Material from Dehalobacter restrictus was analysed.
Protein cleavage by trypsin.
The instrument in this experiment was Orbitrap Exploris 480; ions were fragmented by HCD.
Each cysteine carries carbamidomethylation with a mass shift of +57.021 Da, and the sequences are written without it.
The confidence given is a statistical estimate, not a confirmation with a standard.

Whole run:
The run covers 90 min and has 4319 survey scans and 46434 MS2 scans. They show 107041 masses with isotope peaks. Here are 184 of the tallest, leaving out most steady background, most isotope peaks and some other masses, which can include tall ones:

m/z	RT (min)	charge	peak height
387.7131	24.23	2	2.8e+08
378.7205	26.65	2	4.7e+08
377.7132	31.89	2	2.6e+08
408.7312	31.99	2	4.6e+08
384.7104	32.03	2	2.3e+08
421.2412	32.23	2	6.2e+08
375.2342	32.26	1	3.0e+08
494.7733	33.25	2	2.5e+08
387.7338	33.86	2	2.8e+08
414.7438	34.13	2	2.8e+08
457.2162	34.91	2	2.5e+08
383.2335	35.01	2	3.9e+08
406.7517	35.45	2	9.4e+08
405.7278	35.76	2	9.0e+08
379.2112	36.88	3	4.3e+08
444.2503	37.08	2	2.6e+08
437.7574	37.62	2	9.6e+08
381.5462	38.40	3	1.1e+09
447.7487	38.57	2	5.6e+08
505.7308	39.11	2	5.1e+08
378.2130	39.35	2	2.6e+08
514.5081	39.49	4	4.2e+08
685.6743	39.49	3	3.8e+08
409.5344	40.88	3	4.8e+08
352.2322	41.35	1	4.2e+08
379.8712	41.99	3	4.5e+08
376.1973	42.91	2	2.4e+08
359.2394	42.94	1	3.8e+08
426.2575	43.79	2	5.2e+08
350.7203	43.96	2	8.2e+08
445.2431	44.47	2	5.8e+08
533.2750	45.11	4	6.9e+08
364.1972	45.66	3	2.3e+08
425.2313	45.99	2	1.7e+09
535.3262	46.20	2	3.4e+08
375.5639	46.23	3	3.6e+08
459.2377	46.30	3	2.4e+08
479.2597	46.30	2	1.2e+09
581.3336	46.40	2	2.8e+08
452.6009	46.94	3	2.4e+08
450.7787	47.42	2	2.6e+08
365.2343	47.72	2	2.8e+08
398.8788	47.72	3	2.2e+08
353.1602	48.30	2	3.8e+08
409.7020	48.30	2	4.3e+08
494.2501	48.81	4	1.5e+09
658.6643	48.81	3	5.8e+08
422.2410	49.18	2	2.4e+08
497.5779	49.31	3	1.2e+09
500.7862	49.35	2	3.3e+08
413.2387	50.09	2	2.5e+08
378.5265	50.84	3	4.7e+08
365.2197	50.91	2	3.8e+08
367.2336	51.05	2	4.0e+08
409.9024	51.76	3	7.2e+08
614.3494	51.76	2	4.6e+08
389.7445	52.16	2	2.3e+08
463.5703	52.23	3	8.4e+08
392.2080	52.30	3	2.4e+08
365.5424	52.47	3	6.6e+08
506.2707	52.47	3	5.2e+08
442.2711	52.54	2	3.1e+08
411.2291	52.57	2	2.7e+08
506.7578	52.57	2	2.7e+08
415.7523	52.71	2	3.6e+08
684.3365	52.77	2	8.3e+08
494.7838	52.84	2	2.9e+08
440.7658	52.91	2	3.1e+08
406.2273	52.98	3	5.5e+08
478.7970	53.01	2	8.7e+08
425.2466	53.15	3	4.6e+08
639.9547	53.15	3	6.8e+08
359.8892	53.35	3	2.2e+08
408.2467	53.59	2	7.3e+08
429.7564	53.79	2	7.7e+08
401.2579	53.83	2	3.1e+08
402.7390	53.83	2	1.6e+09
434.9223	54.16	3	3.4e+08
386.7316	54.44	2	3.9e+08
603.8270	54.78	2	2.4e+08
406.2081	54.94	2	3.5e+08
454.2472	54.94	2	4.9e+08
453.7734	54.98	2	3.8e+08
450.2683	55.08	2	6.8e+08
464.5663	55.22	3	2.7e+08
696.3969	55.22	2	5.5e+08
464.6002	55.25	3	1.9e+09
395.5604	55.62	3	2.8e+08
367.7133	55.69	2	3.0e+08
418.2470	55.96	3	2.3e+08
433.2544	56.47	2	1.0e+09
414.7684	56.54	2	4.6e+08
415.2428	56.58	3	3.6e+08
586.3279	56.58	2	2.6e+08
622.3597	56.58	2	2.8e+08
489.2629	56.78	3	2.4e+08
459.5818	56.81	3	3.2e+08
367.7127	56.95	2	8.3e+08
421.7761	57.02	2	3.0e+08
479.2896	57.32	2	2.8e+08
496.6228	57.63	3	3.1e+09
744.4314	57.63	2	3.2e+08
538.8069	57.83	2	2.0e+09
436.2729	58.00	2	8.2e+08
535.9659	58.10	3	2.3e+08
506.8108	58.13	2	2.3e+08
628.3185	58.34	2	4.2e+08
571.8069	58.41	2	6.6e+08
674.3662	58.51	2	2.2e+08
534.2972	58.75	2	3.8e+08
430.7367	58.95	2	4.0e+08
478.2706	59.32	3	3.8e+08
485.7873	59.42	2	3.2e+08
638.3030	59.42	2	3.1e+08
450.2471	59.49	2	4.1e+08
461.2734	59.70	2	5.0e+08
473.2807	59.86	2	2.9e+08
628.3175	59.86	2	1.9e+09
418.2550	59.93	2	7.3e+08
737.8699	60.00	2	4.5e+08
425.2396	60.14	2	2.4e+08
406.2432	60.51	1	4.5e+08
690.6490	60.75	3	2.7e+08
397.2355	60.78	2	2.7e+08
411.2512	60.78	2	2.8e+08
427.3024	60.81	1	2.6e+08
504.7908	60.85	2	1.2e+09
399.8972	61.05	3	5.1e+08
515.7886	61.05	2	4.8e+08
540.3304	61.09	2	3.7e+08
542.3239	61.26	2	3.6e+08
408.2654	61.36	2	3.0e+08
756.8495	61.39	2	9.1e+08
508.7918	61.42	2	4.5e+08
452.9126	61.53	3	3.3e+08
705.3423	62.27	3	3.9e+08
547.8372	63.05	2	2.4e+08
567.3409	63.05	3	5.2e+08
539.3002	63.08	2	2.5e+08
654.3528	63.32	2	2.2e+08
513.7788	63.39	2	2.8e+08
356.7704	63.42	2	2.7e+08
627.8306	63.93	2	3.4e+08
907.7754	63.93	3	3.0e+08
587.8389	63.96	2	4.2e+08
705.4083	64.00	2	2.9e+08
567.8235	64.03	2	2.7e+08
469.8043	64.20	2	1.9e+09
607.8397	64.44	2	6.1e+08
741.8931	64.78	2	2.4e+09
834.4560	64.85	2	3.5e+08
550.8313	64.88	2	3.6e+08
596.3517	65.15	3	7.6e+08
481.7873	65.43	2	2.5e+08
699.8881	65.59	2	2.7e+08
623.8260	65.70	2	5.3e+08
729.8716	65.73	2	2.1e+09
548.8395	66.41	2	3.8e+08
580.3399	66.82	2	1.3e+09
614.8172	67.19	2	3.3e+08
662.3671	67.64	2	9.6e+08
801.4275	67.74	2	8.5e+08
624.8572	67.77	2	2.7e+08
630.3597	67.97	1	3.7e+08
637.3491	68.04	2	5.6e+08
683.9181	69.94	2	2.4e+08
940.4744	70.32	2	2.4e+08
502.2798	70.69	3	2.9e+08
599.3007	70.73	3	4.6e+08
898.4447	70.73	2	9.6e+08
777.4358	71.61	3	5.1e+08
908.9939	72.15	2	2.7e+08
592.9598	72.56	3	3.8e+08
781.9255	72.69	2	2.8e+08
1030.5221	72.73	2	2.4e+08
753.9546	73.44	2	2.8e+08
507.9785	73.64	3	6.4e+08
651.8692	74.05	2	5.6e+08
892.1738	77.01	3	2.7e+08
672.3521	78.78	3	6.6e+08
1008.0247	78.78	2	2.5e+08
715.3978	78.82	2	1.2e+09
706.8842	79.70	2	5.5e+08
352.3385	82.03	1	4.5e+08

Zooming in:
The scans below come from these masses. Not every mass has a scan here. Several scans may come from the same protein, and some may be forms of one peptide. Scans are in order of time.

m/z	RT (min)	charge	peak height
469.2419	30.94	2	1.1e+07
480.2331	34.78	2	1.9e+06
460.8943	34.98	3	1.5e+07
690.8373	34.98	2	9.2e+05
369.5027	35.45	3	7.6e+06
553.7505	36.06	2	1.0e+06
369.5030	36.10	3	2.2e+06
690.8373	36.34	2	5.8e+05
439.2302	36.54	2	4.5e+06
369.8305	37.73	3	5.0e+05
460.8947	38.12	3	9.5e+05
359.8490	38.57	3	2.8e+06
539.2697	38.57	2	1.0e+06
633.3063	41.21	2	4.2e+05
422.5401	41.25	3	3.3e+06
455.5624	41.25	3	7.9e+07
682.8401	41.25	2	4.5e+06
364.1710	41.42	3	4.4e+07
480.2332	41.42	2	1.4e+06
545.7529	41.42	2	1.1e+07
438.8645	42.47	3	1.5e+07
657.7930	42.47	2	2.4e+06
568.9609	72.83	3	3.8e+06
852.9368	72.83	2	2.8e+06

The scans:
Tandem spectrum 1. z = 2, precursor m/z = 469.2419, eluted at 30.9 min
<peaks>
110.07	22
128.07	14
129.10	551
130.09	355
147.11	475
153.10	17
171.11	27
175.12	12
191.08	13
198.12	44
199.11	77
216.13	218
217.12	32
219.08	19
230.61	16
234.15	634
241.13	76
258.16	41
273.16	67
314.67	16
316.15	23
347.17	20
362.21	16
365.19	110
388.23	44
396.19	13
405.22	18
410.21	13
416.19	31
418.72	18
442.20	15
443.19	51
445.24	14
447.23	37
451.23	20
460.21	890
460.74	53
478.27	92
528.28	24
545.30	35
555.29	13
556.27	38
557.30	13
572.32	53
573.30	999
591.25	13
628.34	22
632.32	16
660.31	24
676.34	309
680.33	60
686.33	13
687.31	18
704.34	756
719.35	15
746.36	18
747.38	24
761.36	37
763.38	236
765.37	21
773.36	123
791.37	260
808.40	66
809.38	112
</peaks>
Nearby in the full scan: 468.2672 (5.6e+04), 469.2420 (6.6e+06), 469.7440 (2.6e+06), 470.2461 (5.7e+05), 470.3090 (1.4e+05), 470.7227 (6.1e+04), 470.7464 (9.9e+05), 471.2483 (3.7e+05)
Peaks accounted for: 147.11 y1 +K, 234.15 y2 +S, 365.19 y3 +M, 478.27 y4 +I, 680.33 y6 +SD, 418.72 y7++ +R, 258.16 b2 +TR, 460.21 b4 +SD, 230.61 b4++, 573.30 b5 +I, 704.34 b6 +M, 791.37 b7 +S, 396.19 b7++, 129.10 y1-H2O, 130.09 y1-NH3, 216.13 y2-H2O, 217.12 y2-NH3, 347.17 y3-H2O, 410.21 y7-NH3++, 241.13 b2-NH3, 442.20 b4-H2O, 443.19 b4-NH3, 555.29 b5-H2O, 556.27 b5-NH3, 686.33 b6-H2O, 687.31 b6-NH3, 773.36 b7-H2O, 545.30 a5, 676.34 a6, 763.38 a7, 191.08 int(MS-CO), 219.08 int(MS), 316.15 int(SDI)
Peptide candidates:
* TRSDIMSK (confidence 99%)
Protein: Chemotaxis protein (GQ588_03170, A0A857DFY5)

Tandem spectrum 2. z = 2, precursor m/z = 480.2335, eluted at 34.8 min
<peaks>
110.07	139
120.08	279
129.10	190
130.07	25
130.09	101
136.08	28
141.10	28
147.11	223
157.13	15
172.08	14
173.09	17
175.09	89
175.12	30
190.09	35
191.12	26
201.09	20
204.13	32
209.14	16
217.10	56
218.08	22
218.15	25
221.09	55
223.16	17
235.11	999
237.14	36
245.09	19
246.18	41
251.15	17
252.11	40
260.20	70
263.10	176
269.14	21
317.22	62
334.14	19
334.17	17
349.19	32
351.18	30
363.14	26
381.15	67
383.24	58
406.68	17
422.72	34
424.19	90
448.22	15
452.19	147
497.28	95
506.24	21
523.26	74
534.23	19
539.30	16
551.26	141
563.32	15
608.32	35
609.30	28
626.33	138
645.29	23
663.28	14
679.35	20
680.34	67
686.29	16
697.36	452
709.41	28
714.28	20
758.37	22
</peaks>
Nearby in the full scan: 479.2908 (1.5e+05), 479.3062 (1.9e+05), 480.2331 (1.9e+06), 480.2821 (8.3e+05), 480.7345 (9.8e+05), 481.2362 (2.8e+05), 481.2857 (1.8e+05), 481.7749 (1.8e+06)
Peaks accounted for: 147.11 y1 +K, 246.18 y2 +V, 383.24 y3 +H, 497.28 y4 +N, 626.33 y5 +E, 697.36 y6 +A, 349.19 y6++, 422.72 y7++ +F, 263.10 b2 +DF, 334.14 b3 +A, 714.28 b6 +ENH, 129.10 y1-H2O, 130.09 y1-NH3, 608.32 y5-H2O, 609.30 y5-NH3, 679.35 y6-H2O, 680.34 y6-NH3, 245.09 b2-H2O, 235.11 a2, 686.29 a6, 173.09 int(AE-CO), 201.09 int(AE), 209.14 int(HV-CO), 237.14 int(HV), 252.11 int(NH), 351.18 int(NHV), 363.14 int(ENH-H2O), 381.15 int(ENH), 452.19 int(AENH), 110.07 imm(H), 120.08 imm(F)
Peptide candidates:
* DFAENHVK (confidence 99%)
Protein: Chemotaxis protein (GQ588_03170, A0A857DFY5)

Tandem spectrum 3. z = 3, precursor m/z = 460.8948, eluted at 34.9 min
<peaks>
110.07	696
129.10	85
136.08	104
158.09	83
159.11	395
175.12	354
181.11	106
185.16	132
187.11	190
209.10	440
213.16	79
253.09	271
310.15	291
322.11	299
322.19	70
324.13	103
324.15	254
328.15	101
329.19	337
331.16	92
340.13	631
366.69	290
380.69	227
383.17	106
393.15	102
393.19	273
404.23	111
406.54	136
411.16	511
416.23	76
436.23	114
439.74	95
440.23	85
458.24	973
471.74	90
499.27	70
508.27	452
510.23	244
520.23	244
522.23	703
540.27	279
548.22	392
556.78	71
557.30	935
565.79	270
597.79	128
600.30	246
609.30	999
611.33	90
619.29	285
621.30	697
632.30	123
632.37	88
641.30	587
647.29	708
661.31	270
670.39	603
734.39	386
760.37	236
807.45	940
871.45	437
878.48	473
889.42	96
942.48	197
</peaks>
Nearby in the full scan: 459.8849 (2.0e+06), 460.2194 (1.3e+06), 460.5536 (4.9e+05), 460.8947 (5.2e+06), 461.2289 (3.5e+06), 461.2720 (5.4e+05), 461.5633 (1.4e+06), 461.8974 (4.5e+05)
Peaks accounted for: 175.12 y1 +R, 393.19 y3 +AM(ox), 522.23 y4 +E, 621.30 y5 +V, 734.39 y6 +L, 871.45 y7 +H, 436.23 y7++, 942.48 y8 +A, 471.74 y8++, 540.27 y9++ +H, 597.79 y10++ +D, 641.30 y11++ +S, 187.11 b2 +VS, 510.23 b5 +DHA, 647.29 b6 +H, 324.15 b6++, 760.37 b7 +L, 380.69 b7++, 158.09 y1-NH3, 329.19 y3-CH4SO, 458.24 y4-CH4SO, 557.30 y5-CH4SO, 670.39 y6-CH4SO, 807.45 y7-CH4SO, 404.23 y7-CH4SO++, 878.48 y8-CH4SO, 439.74 y8-CH4SO++, 508.27 y9-CH4SO++, 565.79 y10-CH4SO++, 609.30 y11-CH4SO++, 632.30 y11-H2O++, 159.11 a2, 619.29 a6, 322.11 int(SDH-H2O), 322.19 int(AHL), 324.13 int(DHA), 340.13 int(SDH), 411.16 int(SDHA), 110.07 imm(H)
Peptide candidates:
* VSDHAHLVEAM(ox)R (confidence 99%)
Protein: Chemotaxis protein (GQ588_03170, A0A857DFY5)

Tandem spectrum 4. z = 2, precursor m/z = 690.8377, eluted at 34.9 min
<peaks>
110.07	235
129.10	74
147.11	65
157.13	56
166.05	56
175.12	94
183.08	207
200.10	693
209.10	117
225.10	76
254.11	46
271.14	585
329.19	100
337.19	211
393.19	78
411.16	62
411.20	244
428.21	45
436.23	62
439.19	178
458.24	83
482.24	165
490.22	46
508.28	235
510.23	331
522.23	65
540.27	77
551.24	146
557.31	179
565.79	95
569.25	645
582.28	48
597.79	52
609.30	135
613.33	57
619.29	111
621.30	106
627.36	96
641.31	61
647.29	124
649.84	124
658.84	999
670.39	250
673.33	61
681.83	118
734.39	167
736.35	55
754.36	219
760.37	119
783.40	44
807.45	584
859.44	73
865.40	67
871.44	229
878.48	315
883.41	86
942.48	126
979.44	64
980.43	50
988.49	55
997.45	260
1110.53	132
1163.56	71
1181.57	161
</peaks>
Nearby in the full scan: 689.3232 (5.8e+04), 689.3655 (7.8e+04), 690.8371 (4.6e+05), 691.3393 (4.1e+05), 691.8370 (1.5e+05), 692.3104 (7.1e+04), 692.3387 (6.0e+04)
Same neutral mass as scan 3, in a different charge state and at about the same time. Shared peaks include that scan's y5, y6, y7, y7++, y8, y9++, y10++ and y11++.
Peaks accounted for: 175.12 y1 +R, 393.19 y3 +AM(ox), 522.23 y4 +E, 621.30 y5 +V, 734.39 y6 +L, 871.44 y7 +H, 436.23 y7++, 942.48 y8 +A, 540.27 y9++ +H, 597.79 y10++ +D, 641.31 y11++ +S, 439.19 b4, 510.23 b5 +A, 647.29 b6 +H, 760.37 b7 +L, 859.44 b8 +V, 988.49 b9 +E, 329.19 y3-CH4SO, 458.24 y4-CH4SO, 557.31 y5-CH4SO, 670.39 y6-CH4SO, 807.45 y7-CH4SO, 878.48 y8-CH4SO, 508.28 y9-CH4SO++, 565.79 y10-CH4SO++, 609.30 y11-CH4SO++, 411.20 a4, 482.24 a5, 619.29 a6, 658.84 precursor-CH4SO++, 681.83 precursor-H2O++, 411.16 int(SDHA), 110.07 imm(H)
Peptide candidates:
* VSDHAHLVEAM(ox)R (confidence 99%)
Protein: Chemotaxis protein (GQ588_03170, A0A857DFY5)

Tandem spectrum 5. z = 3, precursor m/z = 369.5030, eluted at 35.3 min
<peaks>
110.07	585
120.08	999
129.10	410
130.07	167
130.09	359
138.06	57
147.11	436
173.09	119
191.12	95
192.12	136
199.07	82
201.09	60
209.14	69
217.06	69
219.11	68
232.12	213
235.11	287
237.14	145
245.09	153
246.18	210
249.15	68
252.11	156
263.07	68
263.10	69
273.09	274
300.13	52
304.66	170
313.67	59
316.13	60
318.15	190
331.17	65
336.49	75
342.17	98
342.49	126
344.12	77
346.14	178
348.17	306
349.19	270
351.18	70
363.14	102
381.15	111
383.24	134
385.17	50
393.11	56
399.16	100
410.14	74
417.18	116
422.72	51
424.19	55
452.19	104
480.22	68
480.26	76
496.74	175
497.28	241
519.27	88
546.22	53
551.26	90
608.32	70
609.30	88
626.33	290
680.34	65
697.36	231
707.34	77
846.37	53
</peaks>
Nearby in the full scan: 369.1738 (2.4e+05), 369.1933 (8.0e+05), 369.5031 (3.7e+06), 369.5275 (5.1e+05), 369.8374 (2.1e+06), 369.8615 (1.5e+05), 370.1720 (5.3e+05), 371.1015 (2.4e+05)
Relative to scan 2, the neutral mass is about 147.03 Da heavier. Recurring here: scan 2's y1, y2, y3, y4, y5, y6, y6++ and y7++. Shifted by that mass: that scan's b2 to 410.14 (b3 here).
Peaks accounted for: 147.11 y1 +K, 246.18 y2 +V, 383.24 y3 +H, 192.12 y3++, 497.28 y4 +N, 249.15 y4++, 626.33 y5 +E, 313.67 y5++, 697.36 y6 +A, 349.19 y6++, 422.72 y7++ +F, 263.07 b2 +M(ox)D, 410.14 b3 +F, 129.10 y1-H2O, 130.09 y1-NH3, 480.26 y4-NH3, 608.32 y5-H2O, 609.30 y5-NH3, 304.66 y5-H2O++, 680.34 y6-NH3, 199.07 b2-CH4SO, 346.14 b3-CH4SO, 417.18 b4-CH4SO, 546.22 b5-CH4SO, 348.17 precursor-CH4SO+++, 173.09 int(AE-CO), 191.12 int(FA-CO), 201.09 int(AE), 209.14 int(HV-CO), 219.11 int(FA), 235.11 int(DF-CO), 237.14 int(HV), 252.11 int(NH), 263.10 int(DF), 351.18 int(NHV), 363.14 int(ENH-H2O), 381.15 int(ENH), 452.19 int(AENH), 480.22 int(ENHV), 110.07 imm(H), 120.08 imm(F)
Peptide candidates:
* M(ox)DFAENHVK (confidence 99%)
Protein: Chemotaxis protein (GQ588_03170, A0A857DFY5)

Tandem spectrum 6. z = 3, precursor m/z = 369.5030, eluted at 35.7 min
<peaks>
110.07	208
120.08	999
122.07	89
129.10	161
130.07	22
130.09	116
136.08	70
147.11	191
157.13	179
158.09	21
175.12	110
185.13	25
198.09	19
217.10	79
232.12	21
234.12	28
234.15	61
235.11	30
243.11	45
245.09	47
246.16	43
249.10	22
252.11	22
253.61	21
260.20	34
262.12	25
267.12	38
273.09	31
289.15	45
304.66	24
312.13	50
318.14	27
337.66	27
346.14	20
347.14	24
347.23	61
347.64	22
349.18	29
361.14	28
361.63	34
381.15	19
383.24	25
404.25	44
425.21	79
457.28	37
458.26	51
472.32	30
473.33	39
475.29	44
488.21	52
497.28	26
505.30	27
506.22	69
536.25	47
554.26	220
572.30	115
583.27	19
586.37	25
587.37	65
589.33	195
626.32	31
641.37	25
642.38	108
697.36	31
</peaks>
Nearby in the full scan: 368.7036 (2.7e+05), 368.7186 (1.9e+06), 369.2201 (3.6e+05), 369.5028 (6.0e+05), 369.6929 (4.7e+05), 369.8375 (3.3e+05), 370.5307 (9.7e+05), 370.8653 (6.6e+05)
Same precursor as scan 5 and at about the same time. The peaks in common include that scan's y1, y3, y4, y5, y6 and y6++.
Peaks accounted for: 147.11 y1 +K, 383.24 y3 +HV, 497.28 y4 +N, 626.32 y5 +E, 697.36 y6 +A, 349.18 y6++, 129.10 y1-H2O, 130.09 y1-NH3, 304.66 y5-H2O++, 346.14 b3-CH4SO, 381.15 int(ENH), 110.07 imm(H), 120.08 imm(F)
Peptide candidates:
* M(ox)DFAENHVK (confidence 99%)
Protein: Chemotaxis protein (GQ588_03170, A0A857DFY5)

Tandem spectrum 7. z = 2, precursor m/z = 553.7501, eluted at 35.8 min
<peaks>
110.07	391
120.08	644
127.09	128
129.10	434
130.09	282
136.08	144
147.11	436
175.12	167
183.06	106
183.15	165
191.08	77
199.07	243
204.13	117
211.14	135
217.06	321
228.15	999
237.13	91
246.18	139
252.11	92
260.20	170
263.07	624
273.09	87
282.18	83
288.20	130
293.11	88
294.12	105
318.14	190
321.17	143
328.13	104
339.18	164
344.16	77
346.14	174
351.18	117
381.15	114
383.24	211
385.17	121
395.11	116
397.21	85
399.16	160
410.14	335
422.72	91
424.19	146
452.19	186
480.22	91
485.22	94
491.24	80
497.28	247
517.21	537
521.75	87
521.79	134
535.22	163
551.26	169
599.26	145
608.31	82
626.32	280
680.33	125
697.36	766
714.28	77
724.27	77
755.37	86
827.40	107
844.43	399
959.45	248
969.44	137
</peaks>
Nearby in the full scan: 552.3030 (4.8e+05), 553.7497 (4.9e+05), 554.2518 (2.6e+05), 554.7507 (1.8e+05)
The same neutral mass as scan 5, in a different charge state and at about the same time. The peaks in common include scan 5's b3, y1, y2, y3, y4, y5, y6 and y7++.
Peaks accounted for: 147.11 y1 +K, 246.18 y2 +V, 383.24 y3 +H, 497.28 y4 +N, 626.32 y5 +E, 697.36 y6 +A, 844.43 y7 +F, 422.72 y7++, 959.45 y8 +D, 263.07 b2 +M(ox)D, 410.14 b3 +F, 724.27 b6 +AEN, 129.10 y1-H2O, 130.09 y1-NH3, 608.31 y5-H2O, 680.33 y6-NH3, 827.40 y7-NH3, 199.07 b2-CH4SO, 346.14 b3-CH4SO, 521.75 precursor-CH4SO++, 237.13 int(HV), 252.11 int(NH), 351.18 int(NHV), 381.15 int(ENH), 452.19 int(AENH), 480.22 int(ENHV), 110.07 imm(H), 120.08 imm(F)
Peptide candidates:
* M(ox)DFAENHVK (confidence 99%)
Protein: Chemotaxis protein (GQ588_03170, A0A857DFY5)

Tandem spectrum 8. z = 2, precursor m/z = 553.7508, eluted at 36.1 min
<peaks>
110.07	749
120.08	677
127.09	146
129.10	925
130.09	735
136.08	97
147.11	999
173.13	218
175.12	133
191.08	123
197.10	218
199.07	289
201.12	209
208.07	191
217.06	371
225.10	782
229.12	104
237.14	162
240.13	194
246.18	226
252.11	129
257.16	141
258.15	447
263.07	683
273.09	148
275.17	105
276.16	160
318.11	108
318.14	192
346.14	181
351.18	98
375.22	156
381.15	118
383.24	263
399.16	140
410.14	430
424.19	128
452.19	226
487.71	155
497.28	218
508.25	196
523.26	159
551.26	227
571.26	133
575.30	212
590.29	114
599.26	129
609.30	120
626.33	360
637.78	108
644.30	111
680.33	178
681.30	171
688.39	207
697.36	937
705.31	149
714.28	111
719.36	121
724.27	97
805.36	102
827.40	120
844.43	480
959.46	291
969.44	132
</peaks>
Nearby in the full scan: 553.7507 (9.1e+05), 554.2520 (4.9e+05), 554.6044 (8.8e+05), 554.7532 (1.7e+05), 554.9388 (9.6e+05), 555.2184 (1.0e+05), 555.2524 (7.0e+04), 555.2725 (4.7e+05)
The same neutral mass as scan 5, in a different charge state. The peaks in common include that scan's b2, b3, y1, y2, y3, y4, y5 and y6.
Peaks accounted for: 147.11 y1 +K, 246.18 y2 +V, 383.24 y3 +H, 497.28 y4 +N, 626.33 y5 +E, 697.36 y6 +A, 844.43 y7 +F, 959.46 y8 +D, 263.07 b2 +M(ox)D, 410.14 b3 +F, 724.27 b6 +AEN, 129.10 y1-H2O, 130.09 y1-NH3, 609.30 y5-NH3, 680.33 y6-NH3, 827.40 y7-NH3, 199.07 b2-CH4SO, 346.14 b3-CH4SO, 237.14 int(HV), 252.11 int(NH), 351.18 int(NHV), 381.15 int(ENH), 452.19 int(AENH), 110.07 imm(H), 120.08 imm(F)
Peptide candidates:
* M(ox)DFAENHVK (confidence 99%)
Protein: Chemotaxis protein (GQ588_03170, A0A857DFY5)

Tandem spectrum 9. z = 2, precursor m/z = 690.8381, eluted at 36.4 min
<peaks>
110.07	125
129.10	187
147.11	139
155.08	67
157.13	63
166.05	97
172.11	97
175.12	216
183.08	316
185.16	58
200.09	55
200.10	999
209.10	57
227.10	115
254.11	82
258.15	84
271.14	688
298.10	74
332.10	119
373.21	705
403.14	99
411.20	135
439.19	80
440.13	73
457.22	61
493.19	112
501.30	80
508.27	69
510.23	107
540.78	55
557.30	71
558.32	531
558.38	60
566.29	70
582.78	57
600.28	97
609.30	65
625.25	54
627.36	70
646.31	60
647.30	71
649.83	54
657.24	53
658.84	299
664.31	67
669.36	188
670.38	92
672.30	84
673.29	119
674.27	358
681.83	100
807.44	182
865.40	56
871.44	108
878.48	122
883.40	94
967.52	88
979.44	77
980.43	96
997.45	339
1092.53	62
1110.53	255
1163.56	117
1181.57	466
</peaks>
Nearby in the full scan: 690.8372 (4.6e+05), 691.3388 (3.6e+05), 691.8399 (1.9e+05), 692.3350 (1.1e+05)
Same precursor as scan 4. Recurring here: scan 4's b4, b5, b6, y1 and y7.
Peaks accounted for: 175.12 y1 +R, 871.44 y7, 439.19 b4, 510.23 b5 +A, 647.30 b6 +H, 557.30 y5-CH4SO, 807.44 y7-CH4SO, 878.48 y8-CH4SO, 411.20 a4, 658.84 precursor-CH4SO++, 681.83 precursor-H2O++, 110.07 imm(H)
Peptide candidates:
* VSDHAHLVEAM(ox)R (confidence 90%)
Protein: Chemotaxis protein (GQ588_03170, A0A857DFY5)

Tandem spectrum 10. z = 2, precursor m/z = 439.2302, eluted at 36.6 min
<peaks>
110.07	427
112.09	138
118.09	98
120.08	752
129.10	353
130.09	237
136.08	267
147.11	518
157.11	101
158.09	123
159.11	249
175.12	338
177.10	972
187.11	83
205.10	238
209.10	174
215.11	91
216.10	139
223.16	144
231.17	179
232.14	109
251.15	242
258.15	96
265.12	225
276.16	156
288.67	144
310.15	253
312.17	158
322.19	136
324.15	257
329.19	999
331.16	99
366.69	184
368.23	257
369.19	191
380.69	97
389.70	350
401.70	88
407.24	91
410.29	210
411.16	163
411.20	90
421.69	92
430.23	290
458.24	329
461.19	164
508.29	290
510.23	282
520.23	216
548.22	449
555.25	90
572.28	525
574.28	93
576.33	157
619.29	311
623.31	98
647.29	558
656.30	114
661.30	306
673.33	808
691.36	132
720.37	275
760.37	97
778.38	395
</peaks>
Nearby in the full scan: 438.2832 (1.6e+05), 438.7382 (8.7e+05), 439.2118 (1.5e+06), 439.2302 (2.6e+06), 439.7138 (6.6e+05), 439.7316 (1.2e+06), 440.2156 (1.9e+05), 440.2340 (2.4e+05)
Against scan 4, the neutral mass is about 503.22 Da lighter. The peaks in common include that scan's b5, b6 and b7. Shifted by that mass, divided by the ion's charge: scan 4's y5 to 118.09 (y1 here), y6 to 231.17 (y2 here), y7 to 368.23 (y3 here), y9++ to 288.67 (y5++ here), y11++ to 389.70 (y7++ here).
Peaks accounted for: 118.09 y1 +V, 231.17 y2 +L, 368.23 y3 +H, 576.33 y5 +HA, 288.67 y5++, 691.36 y6 +D, 778.38 y7 +S, 389.70 y7++, 187.11 b2 +VS, 510.23 b5 +DHA, 647.29 b6 +H, 324.15 b6++, 760.37 b7 +L, 380.69 b7++, 159.11 a2, 619.29 a6, 430.23 precursor-H2O++, 322.19 int(AHL), 411.16 int(SDHA), 461.19 int(DHAH), 110.07 imm(H)
Peptide candidates:
* VSDHAHLV (confidence 98%)
Protein: Chemotaxis protein (GQ588_03170, A0A857DFY5)

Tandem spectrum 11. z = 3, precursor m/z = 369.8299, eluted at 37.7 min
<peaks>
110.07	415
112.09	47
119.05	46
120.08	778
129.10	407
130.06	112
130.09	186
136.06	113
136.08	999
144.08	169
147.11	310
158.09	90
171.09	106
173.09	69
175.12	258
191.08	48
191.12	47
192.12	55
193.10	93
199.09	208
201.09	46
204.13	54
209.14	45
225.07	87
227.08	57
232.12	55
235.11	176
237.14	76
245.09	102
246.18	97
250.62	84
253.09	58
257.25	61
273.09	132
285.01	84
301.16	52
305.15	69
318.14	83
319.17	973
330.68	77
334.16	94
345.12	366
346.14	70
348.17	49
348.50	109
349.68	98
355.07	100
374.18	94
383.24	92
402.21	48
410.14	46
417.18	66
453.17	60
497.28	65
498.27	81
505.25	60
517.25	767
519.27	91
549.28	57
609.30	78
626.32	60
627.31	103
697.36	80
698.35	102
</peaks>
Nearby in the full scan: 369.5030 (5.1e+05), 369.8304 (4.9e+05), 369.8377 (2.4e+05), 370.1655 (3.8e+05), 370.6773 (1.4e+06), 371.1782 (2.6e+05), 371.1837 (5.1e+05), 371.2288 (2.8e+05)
Relative to scan 5, the neutral mass is about 0.98 Da heavier. Shared peaks include that scan's b3, y1, y2, y3 and y3++. Moved by the same mass, divided by the ion's charge: scan 5's y4 to 498.27, y5 to 627.31, y6 to 698.35, y6++ to 349.68.
Peaks accounted for: 147.11 y1 +K, 246.18 y2 +V, 383.24 y3 +H, 192.12 y3++, 498.27 y4 +N(deam), 627.31 y5 +E, 698.35 y6 +A, 349.68 y6++, 410.14 b3 +M(ox)DF, 129.10 y1-H2O, 130.09 y1-NH3, 609.30 y5-H2O, 305.15 y5-H2O++, 346.14 b3-CH4SO, 417.18 b4-CH4SO, 348.50 precursor-CH4SO+++, 453.17 int(AEN(deam)H), 110.07 imm(H), 120.08 imm(F)
Peptide candidates:
* M(ox)DFAEN(deam)HVK (confidence 95%)
Protein: Chemotaxis protein (GQ588_03170, A0A857DFY5)

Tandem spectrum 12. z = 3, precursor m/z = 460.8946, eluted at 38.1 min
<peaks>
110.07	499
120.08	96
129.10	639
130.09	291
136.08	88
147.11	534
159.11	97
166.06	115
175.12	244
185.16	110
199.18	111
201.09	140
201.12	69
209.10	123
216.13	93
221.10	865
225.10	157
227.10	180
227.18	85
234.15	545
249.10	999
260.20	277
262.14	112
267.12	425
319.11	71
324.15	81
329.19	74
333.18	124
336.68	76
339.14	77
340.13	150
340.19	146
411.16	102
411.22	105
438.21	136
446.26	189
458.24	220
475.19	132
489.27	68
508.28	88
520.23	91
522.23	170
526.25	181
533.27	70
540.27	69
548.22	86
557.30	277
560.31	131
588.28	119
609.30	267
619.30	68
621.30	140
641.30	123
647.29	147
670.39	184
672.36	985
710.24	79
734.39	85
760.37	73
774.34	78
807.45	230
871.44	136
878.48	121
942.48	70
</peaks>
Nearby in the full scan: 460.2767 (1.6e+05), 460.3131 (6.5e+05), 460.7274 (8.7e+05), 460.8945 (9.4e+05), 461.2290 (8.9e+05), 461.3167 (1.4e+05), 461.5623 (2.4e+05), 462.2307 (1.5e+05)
Same neutral mass as scan 9, at another charge, but 2 min later. Recurring here: scan 9's b6, y1 and y7.
Peaks accounted for: 175.12 y1 +R, 522.23 y4 +EAM(ox), 621.30 y5 +V, 734.39 y6 +L, 871.44 y7 +H, 942.48 y8 +A, 540.27 y9++ +H, 641.30 y11++ +SD, 647.29 b6, 324.15 b6++, 760.37 b7 +L, 329.19 y3-CH4SO, 458.24 y4-CH4SO, 557.30 y5-CH4SO, 670.39 y6-CH4SO, 807.45 y7-CH4SO, 878.48 y8-CH4SO, 508.28 y9-CH4SO++, 609.30 y11-CH4SO++, 159.11 a2, 619.30 a6, 110.07 imm(H)
Peptide candidates:
* VSDHAHLVEAM(ox)R (confidence 99%)
Protein: Chemotaxis protein (GQ588_03170, A0A857DFY5)

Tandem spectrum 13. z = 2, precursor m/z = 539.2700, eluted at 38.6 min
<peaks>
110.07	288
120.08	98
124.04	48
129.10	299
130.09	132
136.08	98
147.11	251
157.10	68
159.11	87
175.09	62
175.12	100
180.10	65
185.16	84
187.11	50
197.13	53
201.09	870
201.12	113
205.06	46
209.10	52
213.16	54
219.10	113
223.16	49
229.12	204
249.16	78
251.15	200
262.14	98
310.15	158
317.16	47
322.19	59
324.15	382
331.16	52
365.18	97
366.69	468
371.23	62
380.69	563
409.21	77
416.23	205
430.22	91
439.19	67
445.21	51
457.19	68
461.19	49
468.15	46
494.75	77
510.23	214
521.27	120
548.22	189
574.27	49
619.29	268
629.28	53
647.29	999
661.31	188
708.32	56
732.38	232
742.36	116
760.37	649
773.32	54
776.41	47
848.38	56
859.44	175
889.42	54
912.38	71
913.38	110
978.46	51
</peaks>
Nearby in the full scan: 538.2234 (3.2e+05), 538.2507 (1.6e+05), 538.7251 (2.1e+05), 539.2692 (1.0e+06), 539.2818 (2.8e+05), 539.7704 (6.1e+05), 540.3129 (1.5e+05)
Against scan 10, this peptide measures about 200.08 Da heavier. Recurring here: scan 10's b2, b5, b6, b6++, b7 and b7++. Moved by the same mass: that scan's y5 to 776.41 (y7 here), y7 to 978.46 (y9 here).
Peaks accounted for: 219.10 y2 +EA, 776.41 y7, 978.46 y9 +SD, 187.11 b2 +VS, 439.19 b4 +DH, 510.23 b5 +A, 647.29 b6 +H, 324.15 b6++, 760.37 b7 +L, 380.69 b7++, 859.44 b8 +V, 430.22 b8++, 494.75 b9++ +E, 201.09 y2-H2O, 629.28 b6-H2O, 742.36 b7-H2O, 159.11 a2, 619.29 a6, 732.38 a7, 185.16 int(LV-CO), 201.12 int(VE-CO), 209.10 int(HA), 213.16 int(LV), 223.16 int(HL-CO), 229.12 int(VE), 251.15 int(HL), 322.19 int(AHL), 461.19 int(DHAH), 110.07 imm(H)
Peptide candidates:
* VSDHAHLVEA (confidence 99%)
Protein: Chemotaxis protein (GQ588_03170, A0A857DFY5)

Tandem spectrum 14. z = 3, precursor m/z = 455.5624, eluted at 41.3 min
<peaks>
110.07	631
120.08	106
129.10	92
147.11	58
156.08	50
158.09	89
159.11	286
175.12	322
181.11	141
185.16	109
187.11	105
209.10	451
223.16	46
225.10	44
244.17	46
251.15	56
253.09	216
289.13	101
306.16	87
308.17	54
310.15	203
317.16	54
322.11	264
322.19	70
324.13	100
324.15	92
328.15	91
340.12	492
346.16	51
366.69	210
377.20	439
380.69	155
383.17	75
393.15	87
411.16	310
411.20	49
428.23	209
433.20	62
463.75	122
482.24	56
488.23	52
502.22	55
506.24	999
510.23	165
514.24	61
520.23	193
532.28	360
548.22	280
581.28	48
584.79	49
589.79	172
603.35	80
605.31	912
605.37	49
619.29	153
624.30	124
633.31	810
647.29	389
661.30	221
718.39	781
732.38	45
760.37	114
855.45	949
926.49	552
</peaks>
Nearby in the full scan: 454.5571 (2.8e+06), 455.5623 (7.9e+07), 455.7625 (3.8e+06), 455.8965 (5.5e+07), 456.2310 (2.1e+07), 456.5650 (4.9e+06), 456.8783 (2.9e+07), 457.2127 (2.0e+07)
Against scan 4, this peptide measures about 16.00 Da lighter. Recurring here: scan 4's b5, b6, b7 and y1. Shifted by that mass: scan 4's y3 to 377.20, y4 to 506.24, y5 to 605.31, y6 to 718.39, y7 to 855.45.
Peaks accounted for: 175.12 y1 +R, 306.16 y2 +M, 377.20 y3 +A, 506.24 y4 +E, 605.31 y5 +V, 718.39 y6 +L, 855.45 y7 +H, 428.23 y7++, 926.49 y8 +A, 463.75 y8++, 532.28 y9++ +H, 589.79 y10++ +D, 633.31 y11++ +S, 187.11 b2 +VS, 510.23 b5 +DHA, 647.29 b6 +H, 324.15 b6++, 760.37 b7 +L, 380.69 b7++, 158.09 y1-NH3, 289.13 y2-NH3, 488.23 y4-H2O, 624.30 y11-H2O++, 159.11 a2, 482.24 a5, 619.29 a6, 732.38 a7, 181.11 int(HA-CO), 209.10 int(HA), 223.16 int(HL-CO), 225.10 int(DH-CO), 251.15 int(HL), 253.09 int(DH), 322.11 int(SDH-H2O), 322.19 int(AHL), 324.13 int(DHA), 340.12 int(SDH), 346.16 int(HAH), 411.16 int(SDHA), 110.07 imm(H)
Peptide candidates:
* VSDHAHLVEAMR (confidence 99%)
Protein: Chemotaxis protein (GQ588_03170, A0A857DFY5)

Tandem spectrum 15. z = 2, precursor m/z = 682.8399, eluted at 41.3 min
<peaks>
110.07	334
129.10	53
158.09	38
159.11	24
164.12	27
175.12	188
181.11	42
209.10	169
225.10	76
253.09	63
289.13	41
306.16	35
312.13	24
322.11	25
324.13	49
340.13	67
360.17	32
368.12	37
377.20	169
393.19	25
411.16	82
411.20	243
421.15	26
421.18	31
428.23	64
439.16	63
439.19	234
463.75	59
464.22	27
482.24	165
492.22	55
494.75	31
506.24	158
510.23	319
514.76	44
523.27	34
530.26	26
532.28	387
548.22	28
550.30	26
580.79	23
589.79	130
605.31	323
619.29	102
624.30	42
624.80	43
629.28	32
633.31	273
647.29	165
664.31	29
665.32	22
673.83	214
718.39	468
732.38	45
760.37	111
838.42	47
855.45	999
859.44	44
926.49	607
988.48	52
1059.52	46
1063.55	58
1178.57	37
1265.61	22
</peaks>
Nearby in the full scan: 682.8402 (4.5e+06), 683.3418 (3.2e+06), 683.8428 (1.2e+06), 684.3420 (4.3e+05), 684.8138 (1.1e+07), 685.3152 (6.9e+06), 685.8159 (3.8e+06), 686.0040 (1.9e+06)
Same neutral mass as scan 14, at another charge and at about the same time. The peaks in common include scan 14's y6, y7, y7++, y8, y8++, y9++, y10++ and y11++.
Peaks accounted for: 175.12 y1 +R, 306.16 y2 +M, 377.20 y3 +A, 506.24 y4 +E, 605.31 y5 +V, 718.39 y6 +L, 855.45 y7 +H, 428.23 y7++, 926.49 y8 +A, 463.75 y8++, 1063.55 y9 +H, 532.28 y9++, 1178.57 y10 +D, 589.79 y10++, 1265.61 y11 +S, 633.31 y11++, 439.19 b4, 510.23 b5 +A, 647.29 b6 +H, 760.37 b7 +L, 859.44 b8 +V, 988.48 b9 +E, 494.75 b9++, 1059.52 b10 +A, 530.26 b10++, 158.09 y1-NH3, 289.13 y2-NH3, 360.17 y3-NH3, 838.42 y7-NH3, 523.27 y9-H2O++, 580.79 y10-H2O++, 624.30 y11-H2O++, 421.18 b4-H2O, 492.22 b5-H2O, 629.28 b6-H2O, 159.11 a2, 411.20 a4, 482.24 a5, 619.29 a6, 732.38 a7, 673.83 precursor-H2O++, 181.11 int(HA-CO), 209.10 int(HA), 225.10 int(DH-CO), 253.09 int(DH), 322.11 int(SDH-H2O), 324.13 int(DHA), 340.13 int(SDH), 411.16 int(SDHA), 110.07 imm(H), 624.80 y11-H2O++ isotope
Peptide candidates:
* VSDHAHLVEAMR (confidence 99%)
Protein: Chemotaxis protein (GQ588_03170, A0A857DFY5)

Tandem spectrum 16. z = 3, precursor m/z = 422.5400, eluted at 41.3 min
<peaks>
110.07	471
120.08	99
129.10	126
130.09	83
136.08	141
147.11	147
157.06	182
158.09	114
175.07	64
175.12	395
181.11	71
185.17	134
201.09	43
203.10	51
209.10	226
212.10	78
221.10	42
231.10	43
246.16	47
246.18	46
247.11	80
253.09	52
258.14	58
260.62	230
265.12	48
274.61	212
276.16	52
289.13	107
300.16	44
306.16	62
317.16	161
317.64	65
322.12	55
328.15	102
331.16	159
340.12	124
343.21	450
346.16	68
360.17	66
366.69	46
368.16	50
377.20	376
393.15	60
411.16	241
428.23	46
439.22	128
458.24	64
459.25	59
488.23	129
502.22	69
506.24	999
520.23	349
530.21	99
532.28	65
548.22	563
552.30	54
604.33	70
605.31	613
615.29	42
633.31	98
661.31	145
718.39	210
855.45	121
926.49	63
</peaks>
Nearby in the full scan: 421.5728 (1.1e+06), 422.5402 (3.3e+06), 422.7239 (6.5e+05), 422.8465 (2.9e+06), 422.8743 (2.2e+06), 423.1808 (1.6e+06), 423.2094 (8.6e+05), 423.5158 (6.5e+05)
Relative to scan 15, the neutral mass is about 99.07 Da lighter. The two peak together, so the shorter may have broken off the longer in the ion source. Recurring here: scan 15's y3, y4, y5, y6, y7, y7++, y8 and y9++. Moved by the same mass: scan 15's b4 to 340.12 (b3 here), b5 to 411.16 (b4 here), b6 to 548.22 (b5 here), b7 to 661.31 (b6 here).
Peaks accounted for: 175.12 y1 +R, 306.16 y2 +M, 377.20 y3 +A, 506.24 y4 +E, 605.31 y5 +V, 718.39 y6 +L, 855.45 y7 +H, 428.23 y7++, 926.49 y8 +A, 532.28 y9++ +H, 340.12 b3 +SDH, 411.16 b4 +A, 548.22 b5 +H, 274.61 b5++, 661.31 b6 +L, 331.16 b6++, 158.09 y1-NH3, 289.13 y2-NH3, 360.17 y3-NH3, 488.23 y4-H2O, 322.12 b3-H2O, 393.15 b4-H2O, 530.21 b5-H2O, 175.07 a2, 520.23 a5, 633.31 a6, 181.11 int(HA-CO), 201.09 int(EA), 209.10 int(HA), 253.09 int(DH), 300.16 int(VEA), 346.16 int(HAH), 459.25 int(HAHL), 110.07 imm(H)
Peptide candidates:
* SDHAHLVEAMR (confidence 99%)
Protein: Chemotaxis protein (GQ588_03170, A0A857DFY5)

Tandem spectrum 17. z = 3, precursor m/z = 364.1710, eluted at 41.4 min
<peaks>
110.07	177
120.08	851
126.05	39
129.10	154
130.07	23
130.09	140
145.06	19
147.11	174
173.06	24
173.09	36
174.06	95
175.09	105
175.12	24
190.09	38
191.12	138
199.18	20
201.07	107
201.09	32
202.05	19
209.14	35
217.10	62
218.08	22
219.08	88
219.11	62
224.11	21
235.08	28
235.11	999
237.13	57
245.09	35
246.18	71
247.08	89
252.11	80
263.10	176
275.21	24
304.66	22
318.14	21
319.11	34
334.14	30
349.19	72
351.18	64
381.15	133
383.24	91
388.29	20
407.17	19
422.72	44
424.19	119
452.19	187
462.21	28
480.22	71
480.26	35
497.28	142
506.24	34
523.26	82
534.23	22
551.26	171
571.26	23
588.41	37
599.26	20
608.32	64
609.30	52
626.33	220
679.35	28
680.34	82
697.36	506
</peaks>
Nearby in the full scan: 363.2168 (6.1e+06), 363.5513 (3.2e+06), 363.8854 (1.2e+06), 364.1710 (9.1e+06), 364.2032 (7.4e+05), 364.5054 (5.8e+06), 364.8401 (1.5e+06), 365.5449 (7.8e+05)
Relative to scan 7, this peptide measures about 15.99 Da lighter. Recurring here: scan 7's y1, y2, y3, y4, y5, y6 and y7++. Shifted by that mass: scan 7's b2 to 247.08.
Peaks accounted for: 147.11 y1 +K, 246.18 y2 +V, 383.24 y3 +H, 497.28 y4 +N, 626.33 y5 +E, 697.36 y6 +A, 349.19 y6++, 422.72 y7++ +F, 247.08 b2 +MD, 129.10 y1-H2O, 130.09 y1-NH3, 480.26 y4-NH3, 608.32 y5-H2O, 609.30 y5-NH3, 304.66 y5-H2O++, 679.35 y6-H2O, 680.34 y6-NH3, 219.08 a2, 173.09 int(AE-CO), 191.12 int(FA-CO), 201.09 int(AE), 209.14 int(HV-CO), 219.11 int(FA), 224.11 int(NH-CO), 235.11 int(DF-CO), 237.13 int(HV), 252.11 int(NH), 263.10 int(DF), 334.14 int(DFA), 351.18 int(NHV), 381.15 int(ENH), 452.19 int(AENH), 480.22 int(ENHV), 110.07 imm(H), 120.08 imm(F)
Peptide candidates:
* MDFAENHVK (confidence 99%)
Protein: Chemotaxis protein (GQ588_03170, A0A857DFY5)

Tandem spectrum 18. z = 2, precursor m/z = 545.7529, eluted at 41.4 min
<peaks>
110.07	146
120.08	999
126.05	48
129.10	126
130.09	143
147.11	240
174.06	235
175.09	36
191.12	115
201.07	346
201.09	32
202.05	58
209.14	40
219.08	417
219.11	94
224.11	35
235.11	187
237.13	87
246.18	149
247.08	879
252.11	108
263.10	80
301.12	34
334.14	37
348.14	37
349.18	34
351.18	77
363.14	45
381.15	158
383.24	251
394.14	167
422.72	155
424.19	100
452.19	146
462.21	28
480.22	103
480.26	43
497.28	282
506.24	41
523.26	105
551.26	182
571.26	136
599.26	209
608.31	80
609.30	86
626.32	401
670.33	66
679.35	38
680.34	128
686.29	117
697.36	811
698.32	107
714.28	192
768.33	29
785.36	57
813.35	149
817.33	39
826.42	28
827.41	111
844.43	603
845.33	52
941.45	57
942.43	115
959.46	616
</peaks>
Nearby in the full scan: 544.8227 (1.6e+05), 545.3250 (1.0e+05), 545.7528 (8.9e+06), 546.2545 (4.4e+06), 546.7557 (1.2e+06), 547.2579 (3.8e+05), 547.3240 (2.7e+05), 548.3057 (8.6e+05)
Same neutral mass as scan 17, at another charge and at about the same time. Shared peaks include scan 17's y1, y2, y3, y4, y5, y6, y6++ and y7++.
Peaks accounted for: 147.11 y1 +K, 246.18 y2 +V, 383.24 y3 +H, 497.28 y4 +N, 626.32 y5 +E, 697.36 y6 +A, 349.18 y6++, 844.43 y7 +F, 422.72 y7++, 959.46 y8 +D, 247.08 b2 +MD, 394.14 b3 +F, 845.33 b7, 129.10 y1-H2O, 130.09 y1-NH3, 480.26 y4-NH3, 608.31 y5-H2O, 609.30 y5-NH3, 679.35 y6-H2O, 680.34 y6-NH3, 826.42 y7-H2O, 827.41 y7-NH3, 941.45 y8-H2O, 942.43 y8-NH3, 219.08 a2, 817.33 a7, 191.12 int(FA-CO), 201.09 int(AE), 209.14 int(HV-CO), 219.11 int(FA), 224.11 int(NH-CO), 235.11 int(DF-CO), 237.13 int(HV), 252.11 int(NH), 263.10 int(DF), 334.14 int(DFA), 351.18 int(NHV), 363.14 int(ENH-H2O), 381.15 int(ENH), 452.19 int(AENH), 480.22 int(ENHV), 110.07 imm(H), 120.08 imm(F)
Peptide candidates:
* MDFAENHVK (confidence 99%)
Protein: Chemotaxis protein (GQ588_03170, A0A857DFY5)

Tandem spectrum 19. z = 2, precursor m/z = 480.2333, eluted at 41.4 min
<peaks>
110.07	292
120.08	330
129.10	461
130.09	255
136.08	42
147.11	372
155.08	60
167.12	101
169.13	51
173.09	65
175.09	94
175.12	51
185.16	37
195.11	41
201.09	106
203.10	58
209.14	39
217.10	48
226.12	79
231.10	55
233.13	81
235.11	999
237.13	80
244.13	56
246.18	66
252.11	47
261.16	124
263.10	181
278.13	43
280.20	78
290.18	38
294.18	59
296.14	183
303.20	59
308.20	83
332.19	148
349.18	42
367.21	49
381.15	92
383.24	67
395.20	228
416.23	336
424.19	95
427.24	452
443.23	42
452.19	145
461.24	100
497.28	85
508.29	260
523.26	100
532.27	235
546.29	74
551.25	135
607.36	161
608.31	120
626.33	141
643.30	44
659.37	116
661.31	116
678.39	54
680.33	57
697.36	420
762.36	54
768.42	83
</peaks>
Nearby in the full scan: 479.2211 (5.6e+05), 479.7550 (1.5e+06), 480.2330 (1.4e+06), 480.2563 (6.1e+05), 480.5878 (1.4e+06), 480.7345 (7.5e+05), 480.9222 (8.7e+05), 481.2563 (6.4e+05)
The same precursor as scan 2, but 7 min later. The peaks in common include scan 2's b2, y1, y2, y3, y4, y5, y6 and y6++.
Peaks accounted for: 147.11 y1 +K, 246.18 y2 +V, 383.24 y3 +H, 497.28 y4 +N, 626.33 y5 +E, 697.36 y6 +A, 349.18 y6++, 263.10 b2 +DF, 129.10 y1-H2O, 130.09 y1-NH3, 680.33 y6-NH3, 235.11 a2, 381.15 int(ENH), 452.19 int(AENH), 110.07 imm(H), 120.08 imm(F)
Peptide candidates:
* DFAENHVK (confidence 99%)
Protein: Chemotaxis protein (GQ588_03170, A0A857DFY5)
Looks chimeric with: ASHVLVATEAEANK, charge 3, m/z 480.59; its peaks: 261.16 y2, 296.14 b3, 332.19 y3, 395.20 b4, 461.24 y4, 508.29 b5, 532.27 y5, 607.36 b6, 661.31 y6, 678.39 b7, 762.36 y7

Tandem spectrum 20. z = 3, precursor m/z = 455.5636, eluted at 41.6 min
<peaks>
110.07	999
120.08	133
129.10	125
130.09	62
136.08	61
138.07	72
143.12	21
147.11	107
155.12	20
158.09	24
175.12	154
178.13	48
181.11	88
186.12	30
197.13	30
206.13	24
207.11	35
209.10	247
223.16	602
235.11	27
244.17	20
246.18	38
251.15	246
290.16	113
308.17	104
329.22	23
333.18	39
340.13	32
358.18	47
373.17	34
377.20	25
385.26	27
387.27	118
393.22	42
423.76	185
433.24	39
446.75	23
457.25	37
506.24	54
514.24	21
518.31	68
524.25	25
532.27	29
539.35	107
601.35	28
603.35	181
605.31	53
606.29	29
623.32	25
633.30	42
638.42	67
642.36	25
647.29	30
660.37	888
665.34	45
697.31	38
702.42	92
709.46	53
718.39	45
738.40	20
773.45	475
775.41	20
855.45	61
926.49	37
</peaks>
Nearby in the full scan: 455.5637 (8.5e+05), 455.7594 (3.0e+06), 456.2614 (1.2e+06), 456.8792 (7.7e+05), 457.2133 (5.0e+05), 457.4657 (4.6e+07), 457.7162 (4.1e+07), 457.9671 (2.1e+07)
Same precursor as scan 14 and at about the same time. Shared peaks include that scan's y3, y4, y5, y6, y7, y8, y9++ and y11++.
Peaks accounted for: 175.12 y1 +R, 377.20 y3 +AM, 506.24 y4 +E, 605.31 y5 +V, 718.39 y6 +L, 855.45 y7 +H, 926.49 y8 +A, 532.27 y9++ +H, 633.30 y11++ +SD, 647.29 b6, 158.09 y1-NH3, 340.13 int(SDH), 110.07 imm(H)
Peptide candidates:
* VSDHAHLVEAMR (confidence 99%)
Protein: Chemotaxis protein (GQ588_03170, A0A857DFY5)
Looks chimeric with: HIGTDVIR, charge 2, m/z 455.76; its peaks: 251.15 b2, 308.17 b3, 387.27 y3, 524.25 b5, 623.32 b6, 660.37 y6, 773.45 y7

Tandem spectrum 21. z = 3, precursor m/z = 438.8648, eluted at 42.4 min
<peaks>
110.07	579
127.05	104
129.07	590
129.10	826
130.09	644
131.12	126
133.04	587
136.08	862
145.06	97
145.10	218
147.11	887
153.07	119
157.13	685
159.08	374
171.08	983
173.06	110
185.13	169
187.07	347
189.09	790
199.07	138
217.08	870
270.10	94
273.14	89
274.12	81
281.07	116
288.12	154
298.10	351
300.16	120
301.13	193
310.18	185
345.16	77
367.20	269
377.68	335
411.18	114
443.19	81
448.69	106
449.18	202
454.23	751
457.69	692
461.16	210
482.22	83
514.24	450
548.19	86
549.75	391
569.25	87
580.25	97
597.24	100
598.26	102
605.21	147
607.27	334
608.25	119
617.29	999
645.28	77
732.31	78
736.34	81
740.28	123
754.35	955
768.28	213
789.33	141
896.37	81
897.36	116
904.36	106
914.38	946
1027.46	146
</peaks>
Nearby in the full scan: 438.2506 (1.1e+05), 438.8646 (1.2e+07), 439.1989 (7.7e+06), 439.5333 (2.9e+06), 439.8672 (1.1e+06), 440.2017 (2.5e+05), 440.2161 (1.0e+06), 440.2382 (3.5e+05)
Peaks accounted for: 147.11 y1 +K, 310.18 y2 +Y, 367.20 y3 +G, 454.23 y4 +S, 617.29 y5 +Y, 754.35 y6 +H, 377.68 y6++, 914.38 y7 +C, 457.69 y7++, 1027.46 y8 +L, 514.24 y8++, 549.75 y9++ +A, 607.27 y10++ +D, 217.08 b2 +TD, 288.12 b3 +A, 129.10 y1-H2O, 130.09 y1-NH3, 736.34 y6-H2O, 896.37 y7-H2O, 897.36 y7-NH3, 448.69 y7-H2O++, 449.18 y7-NH3++, 598.26 y10-H2O++, 199.07 b2-H2O, 270.10 b3-H2O, 189.09 a2, 127.05 int(SG-H2O), 145.06 int(SG), 157.13 int(AL-CO), 159.08 int(DA-CO), 185.13 int(AL), 187.07 int(DA), 273.14 int(HY-CO), 274.12 int(LC), 298.10 int(CH), 300.16 int(DAL), 301.13 int(HY), 345.16 int(ALC), 411.18 int(LCH), 461.16 int(CHY), 482.22 int(ALCH), 548.19 int(CHYS), 110.07 imm(H), 133.04 imm(C(cam)), 136.08 imm(Y)
Peptide candidates:
* TDALCHYSGYK (confidence 99%)
Protein: Chemotaxis protein (GQ588_03170, A0A857DFY5)

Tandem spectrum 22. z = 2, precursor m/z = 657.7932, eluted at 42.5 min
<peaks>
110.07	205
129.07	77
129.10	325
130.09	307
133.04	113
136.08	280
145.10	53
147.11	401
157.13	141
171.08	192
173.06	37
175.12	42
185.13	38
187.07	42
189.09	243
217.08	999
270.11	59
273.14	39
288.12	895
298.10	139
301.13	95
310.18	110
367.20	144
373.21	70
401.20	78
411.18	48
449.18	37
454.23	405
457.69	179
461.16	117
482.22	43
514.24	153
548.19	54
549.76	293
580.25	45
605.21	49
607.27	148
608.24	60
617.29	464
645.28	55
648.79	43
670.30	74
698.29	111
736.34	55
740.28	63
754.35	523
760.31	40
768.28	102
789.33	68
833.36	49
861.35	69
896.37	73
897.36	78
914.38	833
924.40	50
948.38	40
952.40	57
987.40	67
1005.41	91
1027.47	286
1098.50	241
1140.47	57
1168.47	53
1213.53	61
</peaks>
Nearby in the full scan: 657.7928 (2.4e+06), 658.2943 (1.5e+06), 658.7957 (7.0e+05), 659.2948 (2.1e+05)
Same neutral mass as scan 21, at another charge and at about the same time. Shared peaks include that scan's y5, y6, y7, y7++, y8, y8++, y9++ and y10++.
Peaks accounted for: 147.11 y1 +K, 310.18 y2 +Y, 367.20 y3 +G, 454.23 y4 +S, 617.29 y5 +Y, 754.35 y6 +H, 914.38 y7 +C, 457.69 y7++, 1027.47 y8 +L, 514.24 y8++, 1098.50 y9 +A, 549.76 y9++, 1213.53 y10 +D, 607.27 y10++, 217.08 b2 +TD, 288.12 b3 +A, 401.20 b4 +L, 698.29 b6 +CH, 861.35 b7 +Y, 948.38 b8 +S, 1005.41 b9 +G, 1168.47 b10 +Y, 129.10 y1-H2O, 130.09 y1-NH3, 736.34 y6-H2O, 896.37 y7-H2O, 897.36 y7-NH3, 449.18 y7-NH3++, 270.11 b3-H2O, 987.40 b9-H2O, 189.09 a2, 373.21 a4, 670.30 a6, 833.36 a7, 1140.47 a10, 648.79 precursor-H2O++, 157.13 int(AL-CO), 185.13 int(AL), 187.07 int(DA), 273.14 int(HY-CO), 298.10 int(CH), 301.13 int(HY), 411.18 int(LCH), 461.16 int(CHY), 482.22 int(ALCH), 548.19 int(CHYS), 110.07 imm(H), 133.04 imm(C(cam)), 136.08 imm(Y)
Peptide candidates:
* TDALCHYSGYK (confidence 99%)
Protein: Chemotaxis protein (GQ588_03170, A0A857DFY5)

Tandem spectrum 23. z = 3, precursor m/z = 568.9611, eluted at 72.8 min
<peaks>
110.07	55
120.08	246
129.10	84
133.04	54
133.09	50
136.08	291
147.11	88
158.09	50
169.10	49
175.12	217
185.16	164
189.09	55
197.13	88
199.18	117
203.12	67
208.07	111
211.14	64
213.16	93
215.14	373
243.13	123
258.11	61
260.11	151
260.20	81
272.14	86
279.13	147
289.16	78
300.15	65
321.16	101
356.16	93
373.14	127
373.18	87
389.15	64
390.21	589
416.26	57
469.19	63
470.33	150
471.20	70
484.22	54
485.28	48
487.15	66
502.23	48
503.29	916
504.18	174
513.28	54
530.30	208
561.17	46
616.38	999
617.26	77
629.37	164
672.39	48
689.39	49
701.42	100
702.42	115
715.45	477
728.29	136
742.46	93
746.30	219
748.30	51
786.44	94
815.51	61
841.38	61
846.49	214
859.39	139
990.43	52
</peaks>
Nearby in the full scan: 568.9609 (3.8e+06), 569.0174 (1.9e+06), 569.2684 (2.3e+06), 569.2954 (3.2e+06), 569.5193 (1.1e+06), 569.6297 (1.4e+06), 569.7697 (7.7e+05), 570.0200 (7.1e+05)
Peaks accounted for: 175.12 y1 +R, 289.16 y2 +N, 390.21 y3 +T, 503.29 y4 +I, 616.38 y5 +L, 715.45 y6 +V, 846.49 y7 +M, 243.13 b2 +EI, 502.23 b4 +MQ, 746.30 b6 +ED, 859.39 b7 +I, 990.43 b8 +M, 158.09 y1-NH3, 272.14 y2-NH3, 373.18 y3-NH3, 485.28 y4-H2O, 356.16 b3-H2O, 484.22 b4-H2O, 728.29 b6-H2O, 841.38 b7-H2O, 215.14 a2, 185.16 int(VL-CO), 213.16 int(VL), 258.11 int(QE), 260.11 int(MQ), 373.14 int(QED), 389.15 int(MQE), 504.18 int(MQED)
Peptide candidates:
* EIMQEDIMVLITNR (confidence 99%)
Protein: Chemotaxis protein (GQ588_03170, A0A857DFY5)

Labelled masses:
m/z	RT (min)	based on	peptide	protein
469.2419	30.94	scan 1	TRSDIMSK	Chemotaxis protein (A0A857DFY5)
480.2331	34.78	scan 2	DFAENHVK	Chemotaxis protein (A0A857DFY5)
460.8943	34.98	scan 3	VSDHAHLVEAM(ox)R	Chemotaxis protein (A0A857DFY5)
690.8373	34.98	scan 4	VSDHAHLVEAM(ox)R	Chemotaxis protein (A0A857DFY5)
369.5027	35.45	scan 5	M(ox)DFAENHVK	Chemotaxis protein (A0A857DFY5)
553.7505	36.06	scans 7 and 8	M(ox)DFAENHVK	Chemotaxis protein (A0A857DFY5)
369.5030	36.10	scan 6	M(ox)DFAENHVK	Chemotaxis protein (A0A857DFY5)
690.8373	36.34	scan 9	VSDHAHLVEAM(ox)R	Chemotaxis protein (A0A857DFY5)
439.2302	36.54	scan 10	VSDHAHLV	Chemotaxis protein (A0A857DFY5)
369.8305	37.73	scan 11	M(ox)DFAEN(deam)HVK	Chemotaxis protein (A0A857DFY5)
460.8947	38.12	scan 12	VSDHAHLVEAM(ox)R	Chemotaxis protein (A0A857DFY5)
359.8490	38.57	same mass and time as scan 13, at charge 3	VSDHAHLVEA	Chemotaxis protein (A0A857DFY5)
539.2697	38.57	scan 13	VSDHAHLVEA	Chemotaxis protein (A0A857DFY5)
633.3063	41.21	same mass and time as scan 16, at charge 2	SDHAHLVEAMR	Chemotaxis protein (A0A857DFY5)
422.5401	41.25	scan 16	SDHAHLVEAMR	Chemotaxis protein (A0A857DFY5)
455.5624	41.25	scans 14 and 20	VSDHAHLVEAMR	Chemotaxis protein (A0A857DFY5)
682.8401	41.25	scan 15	VSDHAHLVEAMR	Chemotaxis protein (A0A857DFY5)
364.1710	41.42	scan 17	MDFAENHVK	Chemotaxis protein (A0A857DFY5)
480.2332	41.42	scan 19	DFAENHVK	Chemotaxis protein (A0A857DFY5)
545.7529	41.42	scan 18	MDFAENHVK	Chemotaxis protein (A0A857DFY5)
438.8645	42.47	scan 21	TDALCHYSGYK	Chemotaxis protein (A0A857DFY5)
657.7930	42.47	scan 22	TDALCHYSGYK	Chemotaxis protein (A0A857DFY5)
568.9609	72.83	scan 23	EIMQEDIMVLITNR	Chemotaxis protein (A0A857DFY5)
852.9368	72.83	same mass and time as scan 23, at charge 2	EIMQEDIMVLITNR	Chemotaxis protein (A0A857DFY5)

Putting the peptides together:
- Scans 1, 2, 3, 4, 5, 6, 7, 8, 9, 10, 11, 12, 13, 14, 15, 16, 17, 18, 19, 20, 21, 22 and 23: 9 peptides of Chemotaxis protein (GQ588_03170, A0A857DFY5). These scans cover residues 1-9, 27-51, 62-73 and 77-84 of its 286 residues.